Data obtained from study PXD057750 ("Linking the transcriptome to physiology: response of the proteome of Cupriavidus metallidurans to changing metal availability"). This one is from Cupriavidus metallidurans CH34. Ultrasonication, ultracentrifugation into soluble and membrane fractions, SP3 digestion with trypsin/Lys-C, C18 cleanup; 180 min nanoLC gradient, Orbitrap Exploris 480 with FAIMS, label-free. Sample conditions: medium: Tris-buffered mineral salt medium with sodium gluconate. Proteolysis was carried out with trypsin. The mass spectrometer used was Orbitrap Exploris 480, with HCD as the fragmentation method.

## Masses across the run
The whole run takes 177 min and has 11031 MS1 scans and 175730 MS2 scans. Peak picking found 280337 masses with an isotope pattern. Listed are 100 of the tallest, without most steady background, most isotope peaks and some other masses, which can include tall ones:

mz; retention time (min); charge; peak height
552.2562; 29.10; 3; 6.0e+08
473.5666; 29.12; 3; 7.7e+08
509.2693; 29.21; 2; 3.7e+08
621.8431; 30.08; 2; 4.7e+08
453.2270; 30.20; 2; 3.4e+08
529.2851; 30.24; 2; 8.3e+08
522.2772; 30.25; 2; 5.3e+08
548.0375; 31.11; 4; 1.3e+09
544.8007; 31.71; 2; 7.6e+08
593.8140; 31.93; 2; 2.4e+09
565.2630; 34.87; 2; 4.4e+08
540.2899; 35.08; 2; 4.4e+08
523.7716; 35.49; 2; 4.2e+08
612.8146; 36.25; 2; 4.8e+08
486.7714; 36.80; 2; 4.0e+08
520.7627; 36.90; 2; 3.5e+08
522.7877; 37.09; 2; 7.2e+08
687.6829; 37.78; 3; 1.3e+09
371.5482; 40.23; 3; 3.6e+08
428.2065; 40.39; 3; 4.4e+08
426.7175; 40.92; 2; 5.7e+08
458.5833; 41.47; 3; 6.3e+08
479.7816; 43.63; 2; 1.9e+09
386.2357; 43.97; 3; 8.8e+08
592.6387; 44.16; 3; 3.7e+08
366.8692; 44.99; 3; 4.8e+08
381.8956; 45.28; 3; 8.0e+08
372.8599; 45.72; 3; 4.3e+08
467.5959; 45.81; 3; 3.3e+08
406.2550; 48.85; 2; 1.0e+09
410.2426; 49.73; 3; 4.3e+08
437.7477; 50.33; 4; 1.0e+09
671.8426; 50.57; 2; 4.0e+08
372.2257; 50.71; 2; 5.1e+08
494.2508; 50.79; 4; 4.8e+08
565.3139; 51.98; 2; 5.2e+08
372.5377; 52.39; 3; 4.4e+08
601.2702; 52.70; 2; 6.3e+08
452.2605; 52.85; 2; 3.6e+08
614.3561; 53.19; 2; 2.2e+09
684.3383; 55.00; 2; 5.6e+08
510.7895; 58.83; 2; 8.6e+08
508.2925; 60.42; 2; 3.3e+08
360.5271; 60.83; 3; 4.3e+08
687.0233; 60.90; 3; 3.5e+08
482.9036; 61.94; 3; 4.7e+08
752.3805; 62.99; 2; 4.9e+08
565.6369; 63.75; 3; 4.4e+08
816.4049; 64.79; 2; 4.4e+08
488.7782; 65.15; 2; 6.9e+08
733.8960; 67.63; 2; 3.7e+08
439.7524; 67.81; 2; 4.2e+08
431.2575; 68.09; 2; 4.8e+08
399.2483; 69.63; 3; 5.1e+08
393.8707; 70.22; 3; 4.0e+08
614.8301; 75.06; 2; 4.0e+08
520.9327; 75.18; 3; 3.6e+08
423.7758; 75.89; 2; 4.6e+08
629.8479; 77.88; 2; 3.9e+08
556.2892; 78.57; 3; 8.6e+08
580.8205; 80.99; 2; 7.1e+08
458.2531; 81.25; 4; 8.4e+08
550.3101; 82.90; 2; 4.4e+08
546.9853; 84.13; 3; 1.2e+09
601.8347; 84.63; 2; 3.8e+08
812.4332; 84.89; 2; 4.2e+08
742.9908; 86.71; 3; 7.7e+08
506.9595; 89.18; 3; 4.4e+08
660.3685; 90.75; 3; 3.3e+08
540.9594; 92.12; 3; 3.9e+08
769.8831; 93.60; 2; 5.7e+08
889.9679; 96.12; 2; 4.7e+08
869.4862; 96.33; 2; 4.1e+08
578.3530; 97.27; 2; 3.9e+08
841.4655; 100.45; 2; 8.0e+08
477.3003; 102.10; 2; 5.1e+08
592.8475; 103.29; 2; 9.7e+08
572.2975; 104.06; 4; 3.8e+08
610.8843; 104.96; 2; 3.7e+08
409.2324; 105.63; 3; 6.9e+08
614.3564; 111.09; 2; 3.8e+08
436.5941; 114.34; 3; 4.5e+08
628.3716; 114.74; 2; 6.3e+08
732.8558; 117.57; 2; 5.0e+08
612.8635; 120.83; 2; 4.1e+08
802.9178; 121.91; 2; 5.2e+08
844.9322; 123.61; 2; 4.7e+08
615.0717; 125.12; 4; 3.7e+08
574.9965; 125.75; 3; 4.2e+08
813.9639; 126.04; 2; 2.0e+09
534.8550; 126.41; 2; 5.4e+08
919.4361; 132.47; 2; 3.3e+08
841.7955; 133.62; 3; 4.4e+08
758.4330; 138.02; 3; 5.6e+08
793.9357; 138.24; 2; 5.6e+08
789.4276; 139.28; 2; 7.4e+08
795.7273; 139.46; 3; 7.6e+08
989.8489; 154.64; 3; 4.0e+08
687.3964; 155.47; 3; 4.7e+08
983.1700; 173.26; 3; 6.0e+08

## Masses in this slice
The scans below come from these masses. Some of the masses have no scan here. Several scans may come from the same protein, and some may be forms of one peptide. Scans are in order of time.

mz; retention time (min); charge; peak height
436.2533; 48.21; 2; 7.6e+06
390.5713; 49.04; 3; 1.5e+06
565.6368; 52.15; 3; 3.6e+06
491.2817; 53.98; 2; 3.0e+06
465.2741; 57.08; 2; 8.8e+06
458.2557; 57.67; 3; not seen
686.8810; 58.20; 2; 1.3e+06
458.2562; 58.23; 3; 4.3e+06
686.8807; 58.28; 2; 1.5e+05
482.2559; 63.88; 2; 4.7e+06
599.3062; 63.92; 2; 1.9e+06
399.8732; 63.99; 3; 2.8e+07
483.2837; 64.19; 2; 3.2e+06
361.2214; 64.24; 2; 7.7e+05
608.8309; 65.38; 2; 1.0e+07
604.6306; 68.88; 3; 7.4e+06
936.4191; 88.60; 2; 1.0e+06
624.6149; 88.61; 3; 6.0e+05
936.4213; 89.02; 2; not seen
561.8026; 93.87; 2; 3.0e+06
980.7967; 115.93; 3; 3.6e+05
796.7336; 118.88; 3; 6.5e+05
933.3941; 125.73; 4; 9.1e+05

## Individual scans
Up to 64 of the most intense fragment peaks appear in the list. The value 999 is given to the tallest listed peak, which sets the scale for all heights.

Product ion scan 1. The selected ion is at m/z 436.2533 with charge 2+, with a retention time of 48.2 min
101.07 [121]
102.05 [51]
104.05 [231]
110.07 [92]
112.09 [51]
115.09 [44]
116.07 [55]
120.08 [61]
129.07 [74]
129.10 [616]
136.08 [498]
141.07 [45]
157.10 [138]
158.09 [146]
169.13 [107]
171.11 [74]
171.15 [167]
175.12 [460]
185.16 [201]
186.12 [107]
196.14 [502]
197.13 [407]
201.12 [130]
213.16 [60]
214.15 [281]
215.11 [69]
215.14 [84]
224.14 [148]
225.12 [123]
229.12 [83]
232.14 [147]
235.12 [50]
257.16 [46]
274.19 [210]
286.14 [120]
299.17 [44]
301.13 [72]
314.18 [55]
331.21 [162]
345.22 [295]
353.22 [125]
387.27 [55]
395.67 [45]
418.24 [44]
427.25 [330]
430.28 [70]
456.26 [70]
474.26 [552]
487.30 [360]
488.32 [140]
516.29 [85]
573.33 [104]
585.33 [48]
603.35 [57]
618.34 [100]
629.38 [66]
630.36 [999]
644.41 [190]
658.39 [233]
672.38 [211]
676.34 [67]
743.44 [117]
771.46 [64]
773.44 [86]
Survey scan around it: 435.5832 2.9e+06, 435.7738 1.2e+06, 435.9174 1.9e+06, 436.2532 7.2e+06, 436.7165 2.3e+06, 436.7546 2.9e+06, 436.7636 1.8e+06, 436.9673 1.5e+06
Candidate sequences:
  QLGVELGR [99%]
Protein: Two-component system response regulator(CheY-like receiver) (Rmet_3559, Q1LHE5)
Annotation:
ion	m/z
y1	175.12
y2	232.14
y3	345.22
y4	474.26
y5	573.33
y6	630.36
y7	743.44
b3	299.17
y1-NH3	158.09
y2-NH3	215.11
y4-H2O	456.26
y4-NH3²⁺	229.12
b2-H2O	224.14
b2-NH3	225.12
a1	101.07
a2	214.15
prec-H2O²⁺	427.25
internal GVE	286.14
imm E	102.05
imm R-NH3	112.09

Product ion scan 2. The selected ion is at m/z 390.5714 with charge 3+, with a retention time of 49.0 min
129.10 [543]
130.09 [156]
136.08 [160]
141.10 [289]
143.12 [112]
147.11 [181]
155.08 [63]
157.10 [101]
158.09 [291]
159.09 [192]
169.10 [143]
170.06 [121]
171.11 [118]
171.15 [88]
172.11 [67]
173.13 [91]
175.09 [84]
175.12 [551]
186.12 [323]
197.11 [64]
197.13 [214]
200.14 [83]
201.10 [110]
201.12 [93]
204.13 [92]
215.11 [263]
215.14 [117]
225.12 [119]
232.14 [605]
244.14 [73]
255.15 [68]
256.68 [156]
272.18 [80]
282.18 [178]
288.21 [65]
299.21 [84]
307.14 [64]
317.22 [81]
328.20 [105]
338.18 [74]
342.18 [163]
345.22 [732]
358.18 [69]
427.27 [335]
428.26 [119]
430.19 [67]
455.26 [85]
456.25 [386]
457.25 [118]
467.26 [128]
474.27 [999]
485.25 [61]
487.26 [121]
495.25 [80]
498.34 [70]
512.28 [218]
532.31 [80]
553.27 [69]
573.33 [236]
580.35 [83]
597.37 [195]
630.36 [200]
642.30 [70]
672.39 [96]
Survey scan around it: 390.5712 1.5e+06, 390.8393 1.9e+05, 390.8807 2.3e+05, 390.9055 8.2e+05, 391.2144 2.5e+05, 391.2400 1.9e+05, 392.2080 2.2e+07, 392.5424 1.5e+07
Compared with scan 1, this peptide measures about 298.20 Da heavier. Recurring here: scan 1's y1, y2, y3, y4, y5 and y6. Shifted by that mass: that scan's b3 to 597.37 (b5 here).
Candidate sequences:
  (+57.02)-LKQLGVELGR [70%]
  LK(+57.02)QLGVELGR [20%]
The fragments leave the site open.
Protein: Two-component system response regulator(CheY-like receiver) (Rmet_3559, Q1LHE5)
Annotation, taking the likeliest candidate:
ion	m/z
y1	175.12
y2	232.14
y3	345.22
y4	474.27
y5	573.33
y6	630.36
b1	171.11
b2	299.21
b3	427.27
b5	597.37
y1-NH3	158.09
y2-NH3	215.11
y3-NH3	328.20
y4-H2O	456.25
b2-NH3	282.18
b2-H2O²⁺	141.10
b5-NH3	580.35
a1	143.12
internal GV-CO	129.10
internal GV	157.10

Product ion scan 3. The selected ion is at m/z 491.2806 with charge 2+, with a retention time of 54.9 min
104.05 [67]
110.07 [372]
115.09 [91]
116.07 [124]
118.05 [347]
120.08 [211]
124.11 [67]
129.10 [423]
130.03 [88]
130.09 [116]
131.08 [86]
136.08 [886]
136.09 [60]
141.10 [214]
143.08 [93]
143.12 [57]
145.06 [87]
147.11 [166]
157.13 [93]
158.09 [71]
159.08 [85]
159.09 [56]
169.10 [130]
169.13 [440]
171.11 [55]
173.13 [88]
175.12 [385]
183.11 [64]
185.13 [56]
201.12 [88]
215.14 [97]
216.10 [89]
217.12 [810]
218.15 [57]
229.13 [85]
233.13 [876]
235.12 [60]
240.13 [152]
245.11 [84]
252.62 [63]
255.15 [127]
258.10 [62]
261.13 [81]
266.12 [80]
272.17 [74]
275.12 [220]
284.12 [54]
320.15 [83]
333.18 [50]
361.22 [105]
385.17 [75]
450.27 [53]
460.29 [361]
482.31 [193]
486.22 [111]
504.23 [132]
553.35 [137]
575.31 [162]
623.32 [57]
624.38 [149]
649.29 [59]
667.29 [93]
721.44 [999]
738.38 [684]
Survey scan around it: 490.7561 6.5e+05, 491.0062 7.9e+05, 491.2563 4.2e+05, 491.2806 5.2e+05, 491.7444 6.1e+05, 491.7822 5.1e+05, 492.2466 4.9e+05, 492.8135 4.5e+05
Candidate sequences:
  M(+15.99)IPAAPLPR [99%]
Protein: Uncharacterized protein (Rmet_4179, Q1LFN0)
Annotation:
ion	m/z
y1	175.12
y2	272.17
y4	482.31
y5	553.35
y6	624.38
y7	721.44
y7²⁺	361.22
b2	261.13
y1-NH3	158.09
y2-NH3	255.15
a2	233.13
internal PAA	240.13
internal PAAPL	450.27
imm M	104.05

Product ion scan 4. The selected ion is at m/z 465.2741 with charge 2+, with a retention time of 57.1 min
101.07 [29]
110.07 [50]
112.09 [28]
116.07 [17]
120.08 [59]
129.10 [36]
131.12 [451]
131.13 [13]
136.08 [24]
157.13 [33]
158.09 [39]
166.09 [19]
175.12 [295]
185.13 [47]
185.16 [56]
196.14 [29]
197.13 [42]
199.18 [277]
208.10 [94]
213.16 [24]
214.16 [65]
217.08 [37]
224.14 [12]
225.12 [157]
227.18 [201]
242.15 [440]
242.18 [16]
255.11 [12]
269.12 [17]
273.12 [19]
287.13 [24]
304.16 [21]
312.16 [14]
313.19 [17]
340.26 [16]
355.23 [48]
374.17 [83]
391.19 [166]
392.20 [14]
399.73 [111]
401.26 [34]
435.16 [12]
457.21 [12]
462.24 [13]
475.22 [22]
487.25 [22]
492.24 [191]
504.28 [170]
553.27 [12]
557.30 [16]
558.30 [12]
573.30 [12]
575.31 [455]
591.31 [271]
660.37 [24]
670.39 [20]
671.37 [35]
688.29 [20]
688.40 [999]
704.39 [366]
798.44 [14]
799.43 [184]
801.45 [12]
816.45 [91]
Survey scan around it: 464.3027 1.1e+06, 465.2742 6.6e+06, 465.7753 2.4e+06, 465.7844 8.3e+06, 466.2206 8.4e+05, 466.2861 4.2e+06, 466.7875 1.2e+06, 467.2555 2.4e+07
Candidate sequences:
  LQLALSER [99%]
Protein: Uncharacterized protein (Rmet_4179, Q1LFN0)
Annotation:
ion	m/z
y1	175.12
y2	304.16
y3	391.19
y4	504.28
y5	575.31
y6	688.40
y7	816.45
b2	242.15
b3	355.23
y1-NH3	158.09
y2-NH3	287.13
y3-NH3	374.17
y4-NH3	487.25
y5-H2O	557.30
y6-H2O	670.39
y6-NH3	671.37
y7-H2O	798.44
y7-NH3	799.43
y7-H2O²⁺	399.73
b2-H2O	224.14
b2-NH3	225.12
a2	214.16
internal LA-CO	157.13
internal LA	185.13
internal SE	217.08
internal QLA	313.19
imm Q	101.07
imm R-NH3	112.09
Looks chimeric with: LLIVTTDR [z=2] - b2 227.18, b3 340.26, y4 492.24, y5 591.31, y6 704.39

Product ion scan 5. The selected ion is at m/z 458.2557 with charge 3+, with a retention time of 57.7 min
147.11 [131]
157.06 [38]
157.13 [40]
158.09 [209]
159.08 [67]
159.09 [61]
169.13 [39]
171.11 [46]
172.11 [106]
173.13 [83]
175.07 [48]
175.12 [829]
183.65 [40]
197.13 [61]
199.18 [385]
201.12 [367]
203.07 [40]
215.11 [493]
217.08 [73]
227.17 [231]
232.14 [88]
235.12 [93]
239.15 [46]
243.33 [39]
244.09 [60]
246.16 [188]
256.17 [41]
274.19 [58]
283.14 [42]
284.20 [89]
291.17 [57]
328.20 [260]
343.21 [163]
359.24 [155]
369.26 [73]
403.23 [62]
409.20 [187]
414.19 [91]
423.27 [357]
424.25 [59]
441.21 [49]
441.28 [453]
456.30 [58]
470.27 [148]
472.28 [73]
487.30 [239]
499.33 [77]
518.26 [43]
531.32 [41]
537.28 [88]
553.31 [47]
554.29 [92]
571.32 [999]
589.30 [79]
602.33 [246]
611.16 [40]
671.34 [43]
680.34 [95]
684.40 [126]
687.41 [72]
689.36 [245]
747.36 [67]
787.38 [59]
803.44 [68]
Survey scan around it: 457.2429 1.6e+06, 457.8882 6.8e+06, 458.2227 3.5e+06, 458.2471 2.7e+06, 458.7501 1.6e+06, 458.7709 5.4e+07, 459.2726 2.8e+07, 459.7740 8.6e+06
Candidate sequences:
  RVLSDLSDQLAR [99%]
Protein: Uncharacterized protein (Rmet_4179, Q1LFN0)
Annotation:
ion	m/z
y1	175.12
y2	246.16
y3	359.24
y4	487.30
y5	602.33
y6	689.36
b2	256.17
b3	369.26
b4	456.30
b5	571.32
b6	684.40
y1-NH3	158.09
y4-NH3	470.27
y6-H2O	671.34
b2-NH3	239.15
b5-H2O	553.31
b5-NH3	554.29
internal LS-CO	173.13
internal SD-CO	175.07
internal LS	201.12
internal SD	203.07
internal DQ	244.09

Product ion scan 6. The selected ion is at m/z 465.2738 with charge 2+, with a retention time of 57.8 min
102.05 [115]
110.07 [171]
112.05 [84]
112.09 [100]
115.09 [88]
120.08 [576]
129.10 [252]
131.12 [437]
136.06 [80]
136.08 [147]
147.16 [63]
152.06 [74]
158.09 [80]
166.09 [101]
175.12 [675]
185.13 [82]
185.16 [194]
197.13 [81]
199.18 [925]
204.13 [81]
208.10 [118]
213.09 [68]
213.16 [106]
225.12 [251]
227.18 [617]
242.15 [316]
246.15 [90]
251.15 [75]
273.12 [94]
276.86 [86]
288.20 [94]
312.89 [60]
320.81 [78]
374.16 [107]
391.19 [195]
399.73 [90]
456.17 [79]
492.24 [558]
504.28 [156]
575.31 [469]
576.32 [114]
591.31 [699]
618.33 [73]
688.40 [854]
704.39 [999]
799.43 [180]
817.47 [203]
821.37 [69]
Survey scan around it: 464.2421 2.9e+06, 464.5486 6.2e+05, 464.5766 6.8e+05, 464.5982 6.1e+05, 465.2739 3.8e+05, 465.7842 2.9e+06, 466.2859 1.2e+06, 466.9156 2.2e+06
Same precursor as scan 4. Recurring here: scan 4's b2, y1, y3, y4, y5 and y6.
Candidate sequences:
  LQLALSER [99%]
Protein: Uncharacterized protein (Rmet_4179, Q1LFN0)
Annotation:
ion	m/z
y1	175.12
y3	391.19
y4	504.28
y5	575.31
y6	688.40
b2	242.15
y1-NH3	158.09
y3-NH3	374.16
y7-NH3	799.43
y7-H2O²⁺	399.73
b2-NH3	225.12
imm E	102.05
imm R-NH3	112.09

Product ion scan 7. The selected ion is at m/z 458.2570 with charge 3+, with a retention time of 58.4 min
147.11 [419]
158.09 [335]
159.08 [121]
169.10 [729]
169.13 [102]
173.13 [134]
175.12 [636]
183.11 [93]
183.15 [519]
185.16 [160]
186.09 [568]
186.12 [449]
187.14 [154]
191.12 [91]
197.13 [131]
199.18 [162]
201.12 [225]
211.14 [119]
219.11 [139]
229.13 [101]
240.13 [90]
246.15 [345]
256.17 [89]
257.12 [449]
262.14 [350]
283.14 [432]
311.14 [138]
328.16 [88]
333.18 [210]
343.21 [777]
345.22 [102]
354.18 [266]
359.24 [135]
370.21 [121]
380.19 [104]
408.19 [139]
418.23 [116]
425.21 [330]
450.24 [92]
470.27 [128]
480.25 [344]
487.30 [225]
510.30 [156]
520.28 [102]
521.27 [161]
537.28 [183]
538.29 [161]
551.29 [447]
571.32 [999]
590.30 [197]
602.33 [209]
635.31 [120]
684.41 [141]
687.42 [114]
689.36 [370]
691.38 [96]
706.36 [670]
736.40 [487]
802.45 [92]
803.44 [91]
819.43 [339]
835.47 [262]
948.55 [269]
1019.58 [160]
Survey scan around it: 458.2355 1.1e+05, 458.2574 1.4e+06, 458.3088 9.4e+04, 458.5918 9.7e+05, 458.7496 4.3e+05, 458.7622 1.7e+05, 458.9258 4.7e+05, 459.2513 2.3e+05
Same precursor as scan 5. The peaks in common include that scan's b5, b6, y1, y2, y3, y4, y5 and y6.
Candidate sequences:
  RVLSDLSDQLAR [99%]
Protein: Uncharacterized protein (Rmet_4179, Q1LFN0)
Annotation:
ion	m/z
y1	175.12
y2	246.15
y3	359.24
y4	487.30
y5	602.33
y6	689.36
y7	802.45
b5	571.32
b6	684.41
y1-NH3	158.09
y2-NH3	229.13
y4-NH3	470.27

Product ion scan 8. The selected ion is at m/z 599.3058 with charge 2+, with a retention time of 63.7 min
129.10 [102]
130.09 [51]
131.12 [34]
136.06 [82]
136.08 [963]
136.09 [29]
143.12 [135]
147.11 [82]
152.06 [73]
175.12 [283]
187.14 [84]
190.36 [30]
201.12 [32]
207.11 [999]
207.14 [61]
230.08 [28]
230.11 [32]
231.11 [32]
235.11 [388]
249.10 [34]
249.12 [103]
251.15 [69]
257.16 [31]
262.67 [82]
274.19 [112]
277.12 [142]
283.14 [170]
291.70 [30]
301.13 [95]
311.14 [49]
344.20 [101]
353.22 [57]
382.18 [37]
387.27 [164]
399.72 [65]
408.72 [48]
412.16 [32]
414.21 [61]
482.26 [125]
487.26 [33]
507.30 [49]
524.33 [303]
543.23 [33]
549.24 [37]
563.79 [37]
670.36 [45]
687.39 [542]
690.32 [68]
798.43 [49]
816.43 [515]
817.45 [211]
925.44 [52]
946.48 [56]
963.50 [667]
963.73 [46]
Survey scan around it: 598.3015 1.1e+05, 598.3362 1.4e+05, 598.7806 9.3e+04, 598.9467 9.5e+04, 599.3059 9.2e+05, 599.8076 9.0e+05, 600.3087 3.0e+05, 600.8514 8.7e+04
Candidate sequences:
  AYFEYHLVR [99%]
Protein: Two-component system response regulator(CheY-like receiver) (Rmet_3559, Q1LHE5)
Annotation:
ion	m/z
y1	175.12
y2	274.19
y3	387.27
y4	524.33
y4²⁺	262.67
y5	687.39
y5²⁺	344.20
y6	816.43
y6²⁺	408.72
y7	963.50
y7²⁺	482.26
y8²⁺	563.79
b2	235.11
b3	382.18
y2-NH3	257.16
y4-NH3	507.30
y5-NH3	670.36
y6-H2O	798.43
y6-H2O²⁺	399.72
y7-NH3	946.48
a2	207.11
internal FE-CO	249.12
internal HL	251.15
internal FE	277.12
internal YF-CO	283.14
internal YH	301.13
internal YF	311.14
internal YHL	414.21
imm Y	136.08

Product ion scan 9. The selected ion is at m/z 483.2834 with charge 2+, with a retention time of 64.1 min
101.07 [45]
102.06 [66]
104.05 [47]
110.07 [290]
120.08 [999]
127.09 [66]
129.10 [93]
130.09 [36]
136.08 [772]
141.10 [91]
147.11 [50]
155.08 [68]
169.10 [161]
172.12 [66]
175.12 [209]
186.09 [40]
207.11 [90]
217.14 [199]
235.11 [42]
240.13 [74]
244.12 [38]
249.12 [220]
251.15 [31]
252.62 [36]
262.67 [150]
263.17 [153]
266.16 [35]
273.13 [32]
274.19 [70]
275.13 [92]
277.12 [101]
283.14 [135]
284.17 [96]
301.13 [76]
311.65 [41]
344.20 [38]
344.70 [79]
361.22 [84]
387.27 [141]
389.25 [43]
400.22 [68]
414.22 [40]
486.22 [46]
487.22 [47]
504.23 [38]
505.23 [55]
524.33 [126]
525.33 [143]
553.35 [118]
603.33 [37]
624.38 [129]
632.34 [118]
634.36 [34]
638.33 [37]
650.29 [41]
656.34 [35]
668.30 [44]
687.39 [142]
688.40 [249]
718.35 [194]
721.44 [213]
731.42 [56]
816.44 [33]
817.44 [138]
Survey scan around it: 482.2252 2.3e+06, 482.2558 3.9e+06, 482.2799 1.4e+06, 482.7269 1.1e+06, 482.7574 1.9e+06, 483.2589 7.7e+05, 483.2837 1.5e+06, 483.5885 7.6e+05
Relative to scan 3, the neutral mass is about 15.99 Da lighter. Recurring here: scan 3's y1, y5, y6, y7 and y7²⁺.
Candidate sequences:
  MIPAAPLPR [90%]
Protein: Uncharacterized protein (Rmet_4179, Q1LFN0)
Annotation:
ion	m/z
y1	175.12
y5	553.35
y6	624.38
y7	721.44
y7²⁺	361.22
a2	217.14
imm M	104.05

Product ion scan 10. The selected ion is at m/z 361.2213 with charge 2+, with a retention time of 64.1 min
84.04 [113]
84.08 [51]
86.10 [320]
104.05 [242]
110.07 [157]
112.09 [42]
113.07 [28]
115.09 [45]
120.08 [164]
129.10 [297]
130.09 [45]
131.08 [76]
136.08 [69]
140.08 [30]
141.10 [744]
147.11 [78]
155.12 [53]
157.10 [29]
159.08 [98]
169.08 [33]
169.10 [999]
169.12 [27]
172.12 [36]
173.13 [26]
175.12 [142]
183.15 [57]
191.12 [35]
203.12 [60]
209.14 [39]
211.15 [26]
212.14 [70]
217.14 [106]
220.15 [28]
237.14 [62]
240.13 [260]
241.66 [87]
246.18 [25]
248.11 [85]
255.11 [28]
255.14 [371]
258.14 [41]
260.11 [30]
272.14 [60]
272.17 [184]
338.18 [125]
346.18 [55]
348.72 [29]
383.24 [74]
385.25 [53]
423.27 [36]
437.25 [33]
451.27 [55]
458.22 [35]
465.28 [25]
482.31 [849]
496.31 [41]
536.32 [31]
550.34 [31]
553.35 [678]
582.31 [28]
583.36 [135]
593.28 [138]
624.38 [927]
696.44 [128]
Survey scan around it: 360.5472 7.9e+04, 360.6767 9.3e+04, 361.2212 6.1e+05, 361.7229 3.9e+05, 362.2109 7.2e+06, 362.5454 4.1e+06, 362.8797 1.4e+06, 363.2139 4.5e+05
Against scan 9, this peptide measures about 244.12 Da lighter. Shared peaks include that scan's y1, y5 and y6.
Candidate sequences:
  PAAPLPR [99%]
Protein: Uncharacterized protein (Rmet_4179, Q1LFN0)
Annotation:
ion	m/z
y1	175.12
y2	272.17
y3	385.25
y4	482.31
y4²⁺	241.66
y5	553.35
y6	624.38
b2	169.10
b3	240.13
y2-NH3	255.14
y4-NH3	465.28
y5-NH3	536.32
a2	141.10
a3	212.14
internal PL-CO	183.15
internal PL	211.15
imm L/I	86.10
imm R-NH3	112.09

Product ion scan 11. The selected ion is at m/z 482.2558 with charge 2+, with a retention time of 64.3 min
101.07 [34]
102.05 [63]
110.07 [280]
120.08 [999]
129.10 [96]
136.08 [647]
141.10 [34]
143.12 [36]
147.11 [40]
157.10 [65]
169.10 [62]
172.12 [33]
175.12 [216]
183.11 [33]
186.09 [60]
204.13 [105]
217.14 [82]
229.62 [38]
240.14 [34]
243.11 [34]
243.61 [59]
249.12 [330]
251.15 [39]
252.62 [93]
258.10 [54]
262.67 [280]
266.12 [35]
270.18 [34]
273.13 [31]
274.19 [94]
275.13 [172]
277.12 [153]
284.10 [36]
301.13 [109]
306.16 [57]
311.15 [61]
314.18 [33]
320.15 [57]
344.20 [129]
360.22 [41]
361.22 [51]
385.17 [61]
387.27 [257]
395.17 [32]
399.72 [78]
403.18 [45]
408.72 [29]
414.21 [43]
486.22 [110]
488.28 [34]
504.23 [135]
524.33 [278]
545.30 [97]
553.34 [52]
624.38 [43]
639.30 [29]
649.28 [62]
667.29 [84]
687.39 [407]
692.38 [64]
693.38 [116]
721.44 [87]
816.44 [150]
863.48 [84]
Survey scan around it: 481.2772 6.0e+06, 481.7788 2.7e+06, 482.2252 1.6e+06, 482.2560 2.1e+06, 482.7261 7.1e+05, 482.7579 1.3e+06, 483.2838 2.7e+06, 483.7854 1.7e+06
Relative to scan 8, the neutral mass is about 234.10 Da lighter. Shared peaks include scan 8's y2, y3, y4, y4²⁺, y5, y5²⁺, y6 and y6²⁺.
Candidate sequences:
  FEYHLVR [99%]
Protein: Two-component system response regulator(CheY-like receiver) (Rmet_3559, Q1LHE5)
Annotation:
ion	m/z
y1	175.12
y2	274.19
y3	387.27
y4	524.33
y4²⁺	262.67
y5	687.39
y5²⁺	344.20
y6	816.44
y6²⁺	408.72
b2	277.12
y6-H2O²⁺	399.72
a2	249.12
internal HL	251.15
internal YH-CO	273.13
internal YH	301.13
internal YHL	414.21
imm E	102.05
imm H	110.07
imm F	120.08
imm Y	136.08

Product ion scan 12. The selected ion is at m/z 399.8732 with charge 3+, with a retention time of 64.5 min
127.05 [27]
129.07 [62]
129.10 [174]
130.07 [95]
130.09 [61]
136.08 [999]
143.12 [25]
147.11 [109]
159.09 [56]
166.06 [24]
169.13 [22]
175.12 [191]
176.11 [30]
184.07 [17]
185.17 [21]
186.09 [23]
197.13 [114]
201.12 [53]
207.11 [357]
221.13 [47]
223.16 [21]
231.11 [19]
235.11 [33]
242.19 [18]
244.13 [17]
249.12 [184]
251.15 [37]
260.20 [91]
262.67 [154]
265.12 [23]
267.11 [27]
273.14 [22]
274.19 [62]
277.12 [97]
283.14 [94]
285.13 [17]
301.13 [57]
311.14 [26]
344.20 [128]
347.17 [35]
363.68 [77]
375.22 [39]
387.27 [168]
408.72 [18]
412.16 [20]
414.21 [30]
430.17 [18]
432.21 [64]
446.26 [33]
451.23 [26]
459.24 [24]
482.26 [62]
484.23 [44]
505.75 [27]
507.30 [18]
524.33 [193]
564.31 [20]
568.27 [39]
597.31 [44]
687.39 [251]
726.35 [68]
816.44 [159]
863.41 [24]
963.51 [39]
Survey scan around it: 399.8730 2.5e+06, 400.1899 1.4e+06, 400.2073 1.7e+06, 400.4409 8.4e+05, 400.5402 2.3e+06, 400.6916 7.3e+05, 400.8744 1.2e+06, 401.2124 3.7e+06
The same neutral mass as scan 8, at another charge. Recurring here: scan 8's y4, y4²⁺, y5, y5²⁺, y6, y6²⁺, y7 and y7²⁺.
Candidate sequences:
  AYFEYHLVR [99%]
Protein: Two-component system response regulator(CheY-like receiver) (Rmet_3559, Q1LHE5)
Annotation:
ion	m/z
y1	175.12
y2	274.19
y3	387.27
y4	524.33
y4²⁺	262.67
y5	687.39
y5²⁺	344.20
y6	816.44
y6²⁺	408.72
y7	963.51
y7²⁺	482.26
b2	235.11
y4-NH3	507.30
a2	207.11
internal HL-CO	223.16
internal FE-CO	249.12
internal HL	251.15
internal YH-CO	273.14
internal FE	277.12
internal YF-CO	283.14
internal YH	301.13
internal YF	311.14
internal EYH-H2O	412.16
internal YHL	414.21
internal EYH	430.17
imm Y	136.08

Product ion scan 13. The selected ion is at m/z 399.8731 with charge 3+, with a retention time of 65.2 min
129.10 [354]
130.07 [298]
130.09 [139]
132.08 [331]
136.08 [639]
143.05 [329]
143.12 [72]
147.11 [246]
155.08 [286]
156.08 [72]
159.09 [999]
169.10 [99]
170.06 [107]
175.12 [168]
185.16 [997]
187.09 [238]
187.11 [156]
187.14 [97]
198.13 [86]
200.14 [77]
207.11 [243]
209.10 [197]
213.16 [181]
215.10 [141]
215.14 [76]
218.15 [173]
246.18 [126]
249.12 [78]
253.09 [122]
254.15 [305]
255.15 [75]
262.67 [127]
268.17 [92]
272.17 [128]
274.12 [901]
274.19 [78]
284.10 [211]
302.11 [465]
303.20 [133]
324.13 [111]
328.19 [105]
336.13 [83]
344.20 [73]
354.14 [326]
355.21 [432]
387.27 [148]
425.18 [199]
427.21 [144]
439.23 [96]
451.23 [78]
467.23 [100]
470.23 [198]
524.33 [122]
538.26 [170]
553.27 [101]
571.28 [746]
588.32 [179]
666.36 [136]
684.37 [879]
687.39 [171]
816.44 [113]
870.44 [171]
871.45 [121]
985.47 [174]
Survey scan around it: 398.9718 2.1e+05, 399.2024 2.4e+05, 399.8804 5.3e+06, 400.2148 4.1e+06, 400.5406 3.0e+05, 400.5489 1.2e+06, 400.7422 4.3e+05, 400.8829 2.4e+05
The same precursor as scan 12. Recurring here: scan 12's y1, y2, y3, y4, y4²⁺, y5, y5²⁺ and y6.
Candidate sequences:
  AYFEYHLVR [90%]
Protein: Two-component system response regulator(CheY-like receiver) (Rmet_3559, Q1LHE5)
Annotation:
ion	m/z
y1	175.12
y2	274.19
y3	387.27
y4	524.33
y4²⁺	262.67
y5	687.39
y5²⁺	344.20
y6	816.44
a2	207.11
imm Y	136.08
Looks chimeric with: IVDWLTDHAK [z=3] - y1 147.11, b2 213.16, y2 218.15, b3 328.19, y3 355.21, y4 470.23, y5 571.28, y6 684.37, y8 985.47

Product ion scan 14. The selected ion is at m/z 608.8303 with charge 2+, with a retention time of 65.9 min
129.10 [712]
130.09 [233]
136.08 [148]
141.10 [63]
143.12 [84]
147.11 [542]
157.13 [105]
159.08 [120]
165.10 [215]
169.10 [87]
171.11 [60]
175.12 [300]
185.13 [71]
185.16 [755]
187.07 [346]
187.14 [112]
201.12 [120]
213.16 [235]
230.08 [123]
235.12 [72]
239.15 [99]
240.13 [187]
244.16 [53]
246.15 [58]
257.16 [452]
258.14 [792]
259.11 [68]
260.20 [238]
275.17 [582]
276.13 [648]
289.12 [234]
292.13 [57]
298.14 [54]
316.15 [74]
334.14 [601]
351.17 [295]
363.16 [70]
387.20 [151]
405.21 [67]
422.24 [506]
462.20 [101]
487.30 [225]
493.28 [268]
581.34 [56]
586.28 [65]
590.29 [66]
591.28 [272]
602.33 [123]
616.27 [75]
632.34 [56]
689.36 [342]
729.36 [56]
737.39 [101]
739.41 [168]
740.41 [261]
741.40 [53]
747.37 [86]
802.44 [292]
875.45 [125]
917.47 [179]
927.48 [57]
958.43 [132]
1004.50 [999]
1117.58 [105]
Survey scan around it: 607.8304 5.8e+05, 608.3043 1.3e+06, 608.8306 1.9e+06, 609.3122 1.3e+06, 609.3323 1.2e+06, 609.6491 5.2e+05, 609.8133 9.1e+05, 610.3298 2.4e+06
Relative to scan 5, the neutral mass is about 156.10 Da lighter. Shared peaks include that scan's y1, y2, y4, y5 and y6. Moved by the same mass: that scan's b3 to 213.16 (b2 here).
Candidate sequences:
  VLSDLSDQLAR [99%]
Protein: Uncharacterized protein (Rmet_4179, Q1LFN0)
Annotation:
ion	m/z
y1	175.12
y2	246.15
y4	487.30
y5	602.33
y6	689.36
y7	802.44
y8	917.47
y9	1004.50
y10	1117.58
b2	213.16
a2	185.16
internal LSD-H2O	298.14
internal LSD	316.15
Looks chimeric with: DGGIKDWADLK [z=2] - y1 147.11, b3 230.08, y2 260.20, b6 586.28, y5 632.34, y6 747.37, b9 958.43

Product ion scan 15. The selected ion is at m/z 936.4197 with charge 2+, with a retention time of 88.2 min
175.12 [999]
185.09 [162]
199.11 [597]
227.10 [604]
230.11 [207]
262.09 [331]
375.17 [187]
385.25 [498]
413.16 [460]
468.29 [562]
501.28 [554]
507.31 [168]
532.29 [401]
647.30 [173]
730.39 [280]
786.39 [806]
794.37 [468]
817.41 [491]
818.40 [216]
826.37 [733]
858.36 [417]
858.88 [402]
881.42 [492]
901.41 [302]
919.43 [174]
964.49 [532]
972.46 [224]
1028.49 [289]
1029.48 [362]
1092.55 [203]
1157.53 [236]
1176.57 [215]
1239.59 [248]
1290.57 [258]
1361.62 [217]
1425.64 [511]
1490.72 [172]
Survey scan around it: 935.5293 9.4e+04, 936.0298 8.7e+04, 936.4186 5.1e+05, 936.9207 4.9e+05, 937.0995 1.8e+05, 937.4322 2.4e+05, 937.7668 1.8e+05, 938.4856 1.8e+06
Candidate sequences:
  GVPEGEM(+15.99)QFSFDM(+15.99)PLR [90%]
Protein: Two-component system response regulator(CheY-like receiver) (Rmet_3559, Q1LHE5)
Annotation:
ion	m/z
y1	175.12
y3	385.25
y4	532.29
y6	794.37
y7	881.42
y8	1028.49
y14²⁺	858.36
y6-CH4SO	730.39
y7-CH4SO	817.41
y8-CH4SO	964.49
y9-CH4SO	1092.55
y12-CH4SO	1425.64
y14-CH4SO²⁺	826.37
internal PEGE	413.16
y8+i	1029.48

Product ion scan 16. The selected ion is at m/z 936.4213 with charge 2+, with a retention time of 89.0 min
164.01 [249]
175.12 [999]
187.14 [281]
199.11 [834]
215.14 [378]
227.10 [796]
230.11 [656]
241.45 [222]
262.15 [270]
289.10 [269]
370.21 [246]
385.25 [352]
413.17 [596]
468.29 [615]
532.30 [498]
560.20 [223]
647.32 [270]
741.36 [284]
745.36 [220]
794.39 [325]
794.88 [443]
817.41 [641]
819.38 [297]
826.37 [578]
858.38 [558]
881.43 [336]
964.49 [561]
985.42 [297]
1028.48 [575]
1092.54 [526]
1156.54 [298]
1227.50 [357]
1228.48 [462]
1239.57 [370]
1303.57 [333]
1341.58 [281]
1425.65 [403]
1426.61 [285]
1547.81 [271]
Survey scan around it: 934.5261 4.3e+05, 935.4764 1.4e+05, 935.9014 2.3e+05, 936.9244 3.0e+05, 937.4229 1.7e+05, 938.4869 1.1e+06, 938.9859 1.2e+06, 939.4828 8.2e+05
Same precursor as scan 15. Recurring here: scan 15's y1, y3, y4, y6, y7, y8 and y14²⁺.
Candidate sequences:
  GVPEGEM(+15.99)QFSFDM(+15.99)PLR [99%]
Protein: Two-component system response regulator(CheY-like receiver) (Rmet_3559, Q1LHE5)
Annotation:
ion	m/z
y1	175.12
y3	385.25
y4	532.30
y5	647.32
y6	794.39
y7	881.43
y8	1028.48
y9	1156.54
y10	1303.57
y14²⁺	858.38
y4-CH4SO	468.29
y7-CH4SO	817.41
y8-CH4SO	964.49
y9-CH4SO	1092.54
y12-CH4SO	1425.65
y14-CH4SO²⁺	826.37
internal PEGE	413.17
internal PEGEM(+15.99)	560.20

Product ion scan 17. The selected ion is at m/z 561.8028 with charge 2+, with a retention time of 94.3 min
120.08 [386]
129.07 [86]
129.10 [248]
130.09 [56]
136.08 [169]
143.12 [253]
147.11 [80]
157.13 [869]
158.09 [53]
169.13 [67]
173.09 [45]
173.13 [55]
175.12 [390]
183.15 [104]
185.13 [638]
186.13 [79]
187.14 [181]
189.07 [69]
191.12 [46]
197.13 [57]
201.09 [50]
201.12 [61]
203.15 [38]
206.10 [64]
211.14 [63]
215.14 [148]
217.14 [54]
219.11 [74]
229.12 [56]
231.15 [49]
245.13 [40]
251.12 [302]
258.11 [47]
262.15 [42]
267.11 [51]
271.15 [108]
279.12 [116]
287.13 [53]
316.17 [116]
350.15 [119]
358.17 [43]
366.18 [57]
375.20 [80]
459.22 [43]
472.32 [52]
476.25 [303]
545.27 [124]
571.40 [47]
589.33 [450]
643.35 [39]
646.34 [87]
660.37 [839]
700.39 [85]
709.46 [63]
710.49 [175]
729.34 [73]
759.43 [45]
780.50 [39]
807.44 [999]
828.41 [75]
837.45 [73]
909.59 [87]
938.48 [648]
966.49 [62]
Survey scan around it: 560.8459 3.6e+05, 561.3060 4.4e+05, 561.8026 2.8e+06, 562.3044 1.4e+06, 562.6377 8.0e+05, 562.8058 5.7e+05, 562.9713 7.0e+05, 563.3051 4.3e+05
Candidate sequences:
  ALMFALTAER [99%]
Protein: Uncharacterized protein (Rmet_4179, Q1LFN0)
Annotation:
ion	m/z
y1	175.12
y3	375.20
y4	476.25
y5	589.33
y6	660.37
y7	807.44
y8	938.48
b2	185.13
b3	316.17
y1-NH3	158.09
y2-NH3	287.13
y3-NH3	358.17
y4-NH3	459.22
a2	157.13
internal TA	173.09
internal LT-CO	187.14
internal FA-CO	191.12
internal LT-H2O	197.13
internal AE	201.09
internal LT	215.14
internal LM-CO	217.14
internal FA	219.11
internal LM	245.13
internal MF-CO	251.12
internal MF	279.12
internal MFA	350.15
imm F	120.08

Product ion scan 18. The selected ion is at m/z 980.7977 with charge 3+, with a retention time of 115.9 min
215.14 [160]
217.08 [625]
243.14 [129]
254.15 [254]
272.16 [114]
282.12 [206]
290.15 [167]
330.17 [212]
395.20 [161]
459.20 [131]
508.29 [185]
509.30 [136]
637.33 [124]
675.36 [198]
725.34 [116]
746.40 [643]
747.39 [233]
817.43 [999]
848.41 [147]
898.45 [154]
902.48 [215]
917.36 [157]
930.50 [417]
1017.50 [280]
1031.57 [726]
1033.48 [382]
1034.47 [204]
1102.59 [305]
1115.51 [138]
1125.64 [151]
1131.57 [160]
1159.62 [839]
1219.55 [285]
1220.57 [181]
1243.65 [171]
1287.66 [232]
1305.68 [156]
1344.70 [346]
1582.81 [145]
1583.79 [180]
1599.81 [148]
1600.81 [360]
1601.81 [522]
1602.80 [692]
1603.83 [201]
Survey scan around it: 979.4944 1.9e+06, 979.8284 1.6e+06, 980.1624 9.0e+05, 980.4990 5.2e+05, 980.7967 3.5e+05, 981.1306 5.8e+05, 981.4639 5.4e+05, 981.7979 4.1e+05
Candidate sequences:
  LSAFYEHGQWM(+15.99)TEGQGATLAANWLSR [99%]
Protein: Uncharacterized protein (Rmet_4179, Q1LFN0)
Annotation:
ion	m/z
y5	675.36
y6	746.40
y7	817.43
y8	930.50
y9	1031.57
y10	1102.59
y11	1159.62
y12	1287.66
y13	1344.70
y20²⁺	1115.51
b3	272.16
b9	1033.48
b10	1219.55
b3-H2O	254.15
internal TL	215.14

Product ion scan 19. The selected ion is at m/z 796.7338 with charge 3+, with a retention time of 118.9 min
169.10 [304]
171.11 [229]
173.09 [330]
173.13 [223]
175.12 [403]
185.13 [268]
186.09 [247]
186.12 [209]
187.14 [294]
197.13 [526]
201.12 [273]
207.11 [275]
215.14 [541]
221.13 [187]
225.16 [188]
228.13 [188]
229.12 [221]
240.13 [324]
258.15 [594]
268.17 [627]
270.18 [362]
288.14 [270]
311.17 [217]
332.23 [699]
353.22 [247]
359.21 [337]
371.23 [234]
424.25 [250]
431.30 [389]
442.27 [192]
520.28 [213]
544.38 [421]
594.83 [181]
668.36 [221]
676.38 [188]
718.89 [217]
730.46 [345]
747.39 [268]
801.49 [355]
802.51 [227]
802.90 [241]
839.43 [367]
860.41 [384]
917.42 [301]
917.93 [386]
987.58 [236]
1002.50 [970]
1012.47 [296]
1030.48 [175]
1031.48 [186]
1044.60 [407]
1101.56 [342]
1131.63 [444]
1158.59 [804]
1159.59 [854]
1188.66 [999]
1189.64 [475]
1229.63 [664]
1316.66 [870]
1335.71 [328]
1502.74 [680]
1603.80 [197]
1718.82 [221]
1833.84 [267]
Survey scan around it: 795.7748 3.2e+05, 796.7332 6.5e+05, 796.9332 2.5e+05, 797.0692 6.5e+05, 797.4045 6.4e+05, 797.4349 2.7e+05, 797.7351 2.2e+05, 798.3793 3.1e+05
Candidate sequences: no peptide assigned

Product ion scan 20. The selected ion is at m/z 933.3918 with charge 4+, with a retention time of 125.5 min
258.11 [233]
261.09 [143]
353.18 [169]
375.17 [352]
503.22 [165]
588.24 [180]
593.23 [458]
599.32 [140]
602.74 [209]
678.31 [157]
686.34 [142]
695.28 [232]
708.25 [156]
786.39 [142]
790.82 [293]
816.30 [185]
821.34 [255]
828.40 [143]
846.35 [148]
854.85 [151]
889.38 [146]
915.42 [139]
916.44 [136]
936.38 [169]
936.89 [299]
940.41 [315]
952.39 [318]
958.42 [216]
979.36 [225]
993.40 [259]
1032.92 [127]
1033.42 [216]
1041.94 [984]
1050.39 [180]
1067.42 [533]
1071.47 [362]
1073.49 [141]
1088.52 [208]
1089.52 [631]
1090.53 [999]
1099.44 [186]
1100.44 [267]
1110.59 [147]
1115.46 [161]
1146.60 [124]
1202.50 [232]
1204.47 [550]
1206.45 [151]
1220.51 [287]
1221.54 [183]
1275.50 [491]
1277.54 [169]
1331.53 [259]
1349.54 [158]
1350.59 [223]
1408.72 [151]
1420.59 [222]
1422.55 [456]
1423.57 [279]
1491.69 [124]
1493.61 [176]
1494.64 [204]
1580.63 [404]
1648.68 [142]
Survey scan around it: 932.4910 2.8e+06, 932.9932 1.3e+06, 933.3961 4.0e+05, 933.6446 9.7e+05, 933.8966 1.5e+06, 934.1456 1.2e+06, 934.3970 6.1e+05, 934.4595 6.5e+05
Candidate sequences:
  EAGLYASHEMMEALDPNYQSAFAHDMLDEC(+57.02)ER [99%]
Protein: Uncharacterized protein (Rmet_4179, Q1LFN0)
Annotation:
ion	m/z
y4	593.23
y5	708.25
y6	821.34
y7	952.39
y8	1067.42
y9	1204.47
y9²⁺	602.74
y10	1275.50
y11	1422.55
y12	1493.61
y13	1580.63
y13²⁺	790.82
y14²⁺	854.85
y15²⁺	936.38
y16²⁺	993.40
y17²⁺	1041.94
y18²⁺	1099.44
b3	258.11
b9	958.42
b11	1220.51
b12	1349.54
b13	1420.59
b15	1648.68
y8-NH3	1050.39
y14-NH3²⁺	846.35
y17-H2O²⁺	1032.92
y17-NH3²⁺	1033.42
b4-H2O	353.18
b9-H2O	940.41
b10-H2O	1071.47
b11-H2O	1202.50
b12-H2O	1331.53
internal EM	261.09
internal PNY	375.17
internal PNYQ	503.22
y15²⁺+i	936.89

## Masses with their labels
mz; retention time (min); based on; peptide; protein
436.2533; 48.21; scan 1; QLGVELGR; Two-component system response regulator(CheY-like receiver) (Q1LHE5)
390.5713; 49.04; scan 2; (+57.02)-LKQLGVELGR (site uncertain); Two-component system response regulator(CheY-like receiver) (Q1LHE5)
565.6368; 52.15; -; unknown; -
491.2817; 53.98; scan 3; M(+15.99)IPAAPLPR; Uncharacterized protein (Q1LFN0)
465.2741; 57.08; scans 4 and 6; LQLALSER; Uncharacterized protein (Q1LFN0)
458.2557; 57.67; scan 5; RVLSDLSDQLAR; Uncharacterized protein (Q1LFN0)
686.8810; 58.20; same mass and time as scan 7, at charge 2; RVLSDLSDQLAR; Uncharacterized protein (Q1LFN0)
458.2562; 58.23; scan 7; RVLSDLSDQLAR; Uncharacterized protein (Q1LFN0)
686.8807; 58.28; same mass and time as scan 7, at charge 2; RVLSDLSDQLAR; Uncharacterized protein (Q1LFN0)
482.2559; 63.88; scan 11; FEYHLVR; Two-component system response regulator(CheY-like receiver) (Q1LHE5)
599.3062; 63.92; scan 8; AYFEYHLVR; Two-component system response regulator(CheY-like receiver) (Q1LHE5)
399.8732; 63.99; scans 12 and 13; AYFEYHLVR; Two-component system response regulator(CheY-like receiver) (Q1LHE5)
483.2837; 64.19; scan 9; MIPAAPLPR; Uncharacterized protein (Q1LFN0)
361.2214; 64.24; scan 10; PAAPLPR; Uncharacterized protein (Q1LFN0)
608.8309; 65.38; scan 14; VLSDLSDQLAR; Uncharacterized protein (Q1LFN0)
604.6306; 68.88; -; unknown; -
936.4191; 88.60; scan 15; GVPEGEM(+15.99)QFSFDM(+15.99)PLR; Two-component system response regulator(CheY-like receiver) (Q1LHE5)
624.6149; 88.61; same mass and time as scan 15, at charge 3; GVPEGEM(+15.99)QFSFDM(+15.99)PLR; Two-component system response regulator(CheY-like receiver) (Q1LHE5)
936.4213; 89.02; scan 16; GVPEGEM(+15.99)QFSFDM(+15.99)PLR; Two-component system response regulator(CheY-like receiver) (Q1LHE5)
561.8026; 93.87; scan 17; ALMFALTAER; Uncharacterized protein (Q1LFN0)
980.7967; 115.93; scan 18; LSAFYEHGQWM(+15.99)TEGQGATLAANWLSR; Uncharacterized protein (Q1LFN0)
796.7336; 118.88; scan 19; unknown; -
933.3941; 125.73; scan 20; EAGLYASHEMMEALDPNYQSAFAHDMLDEC(+57.02)ER; Uncharacterized protein (Q1LFN0)

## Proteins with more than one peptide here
- Scans 1, 2, 8, 11, 12, 13, 15 and 16: 5 peptides of Two-component system response regulator(CheY-like receiver) (Rmet_3559, Q1LHE5). These scans cover residues 166-181, 190-198 and 221-230 of its 238 residues.
- Scans 3, 4, 5, 6, 7, 9, 10, 14, 17, 18 and 20: 8 peptides of Uncharacterized protein (Rmet_4179, Q1LFN0). These scans cover residues 1-9, 17-52, 55-74 and 83-114 of its 124 residues.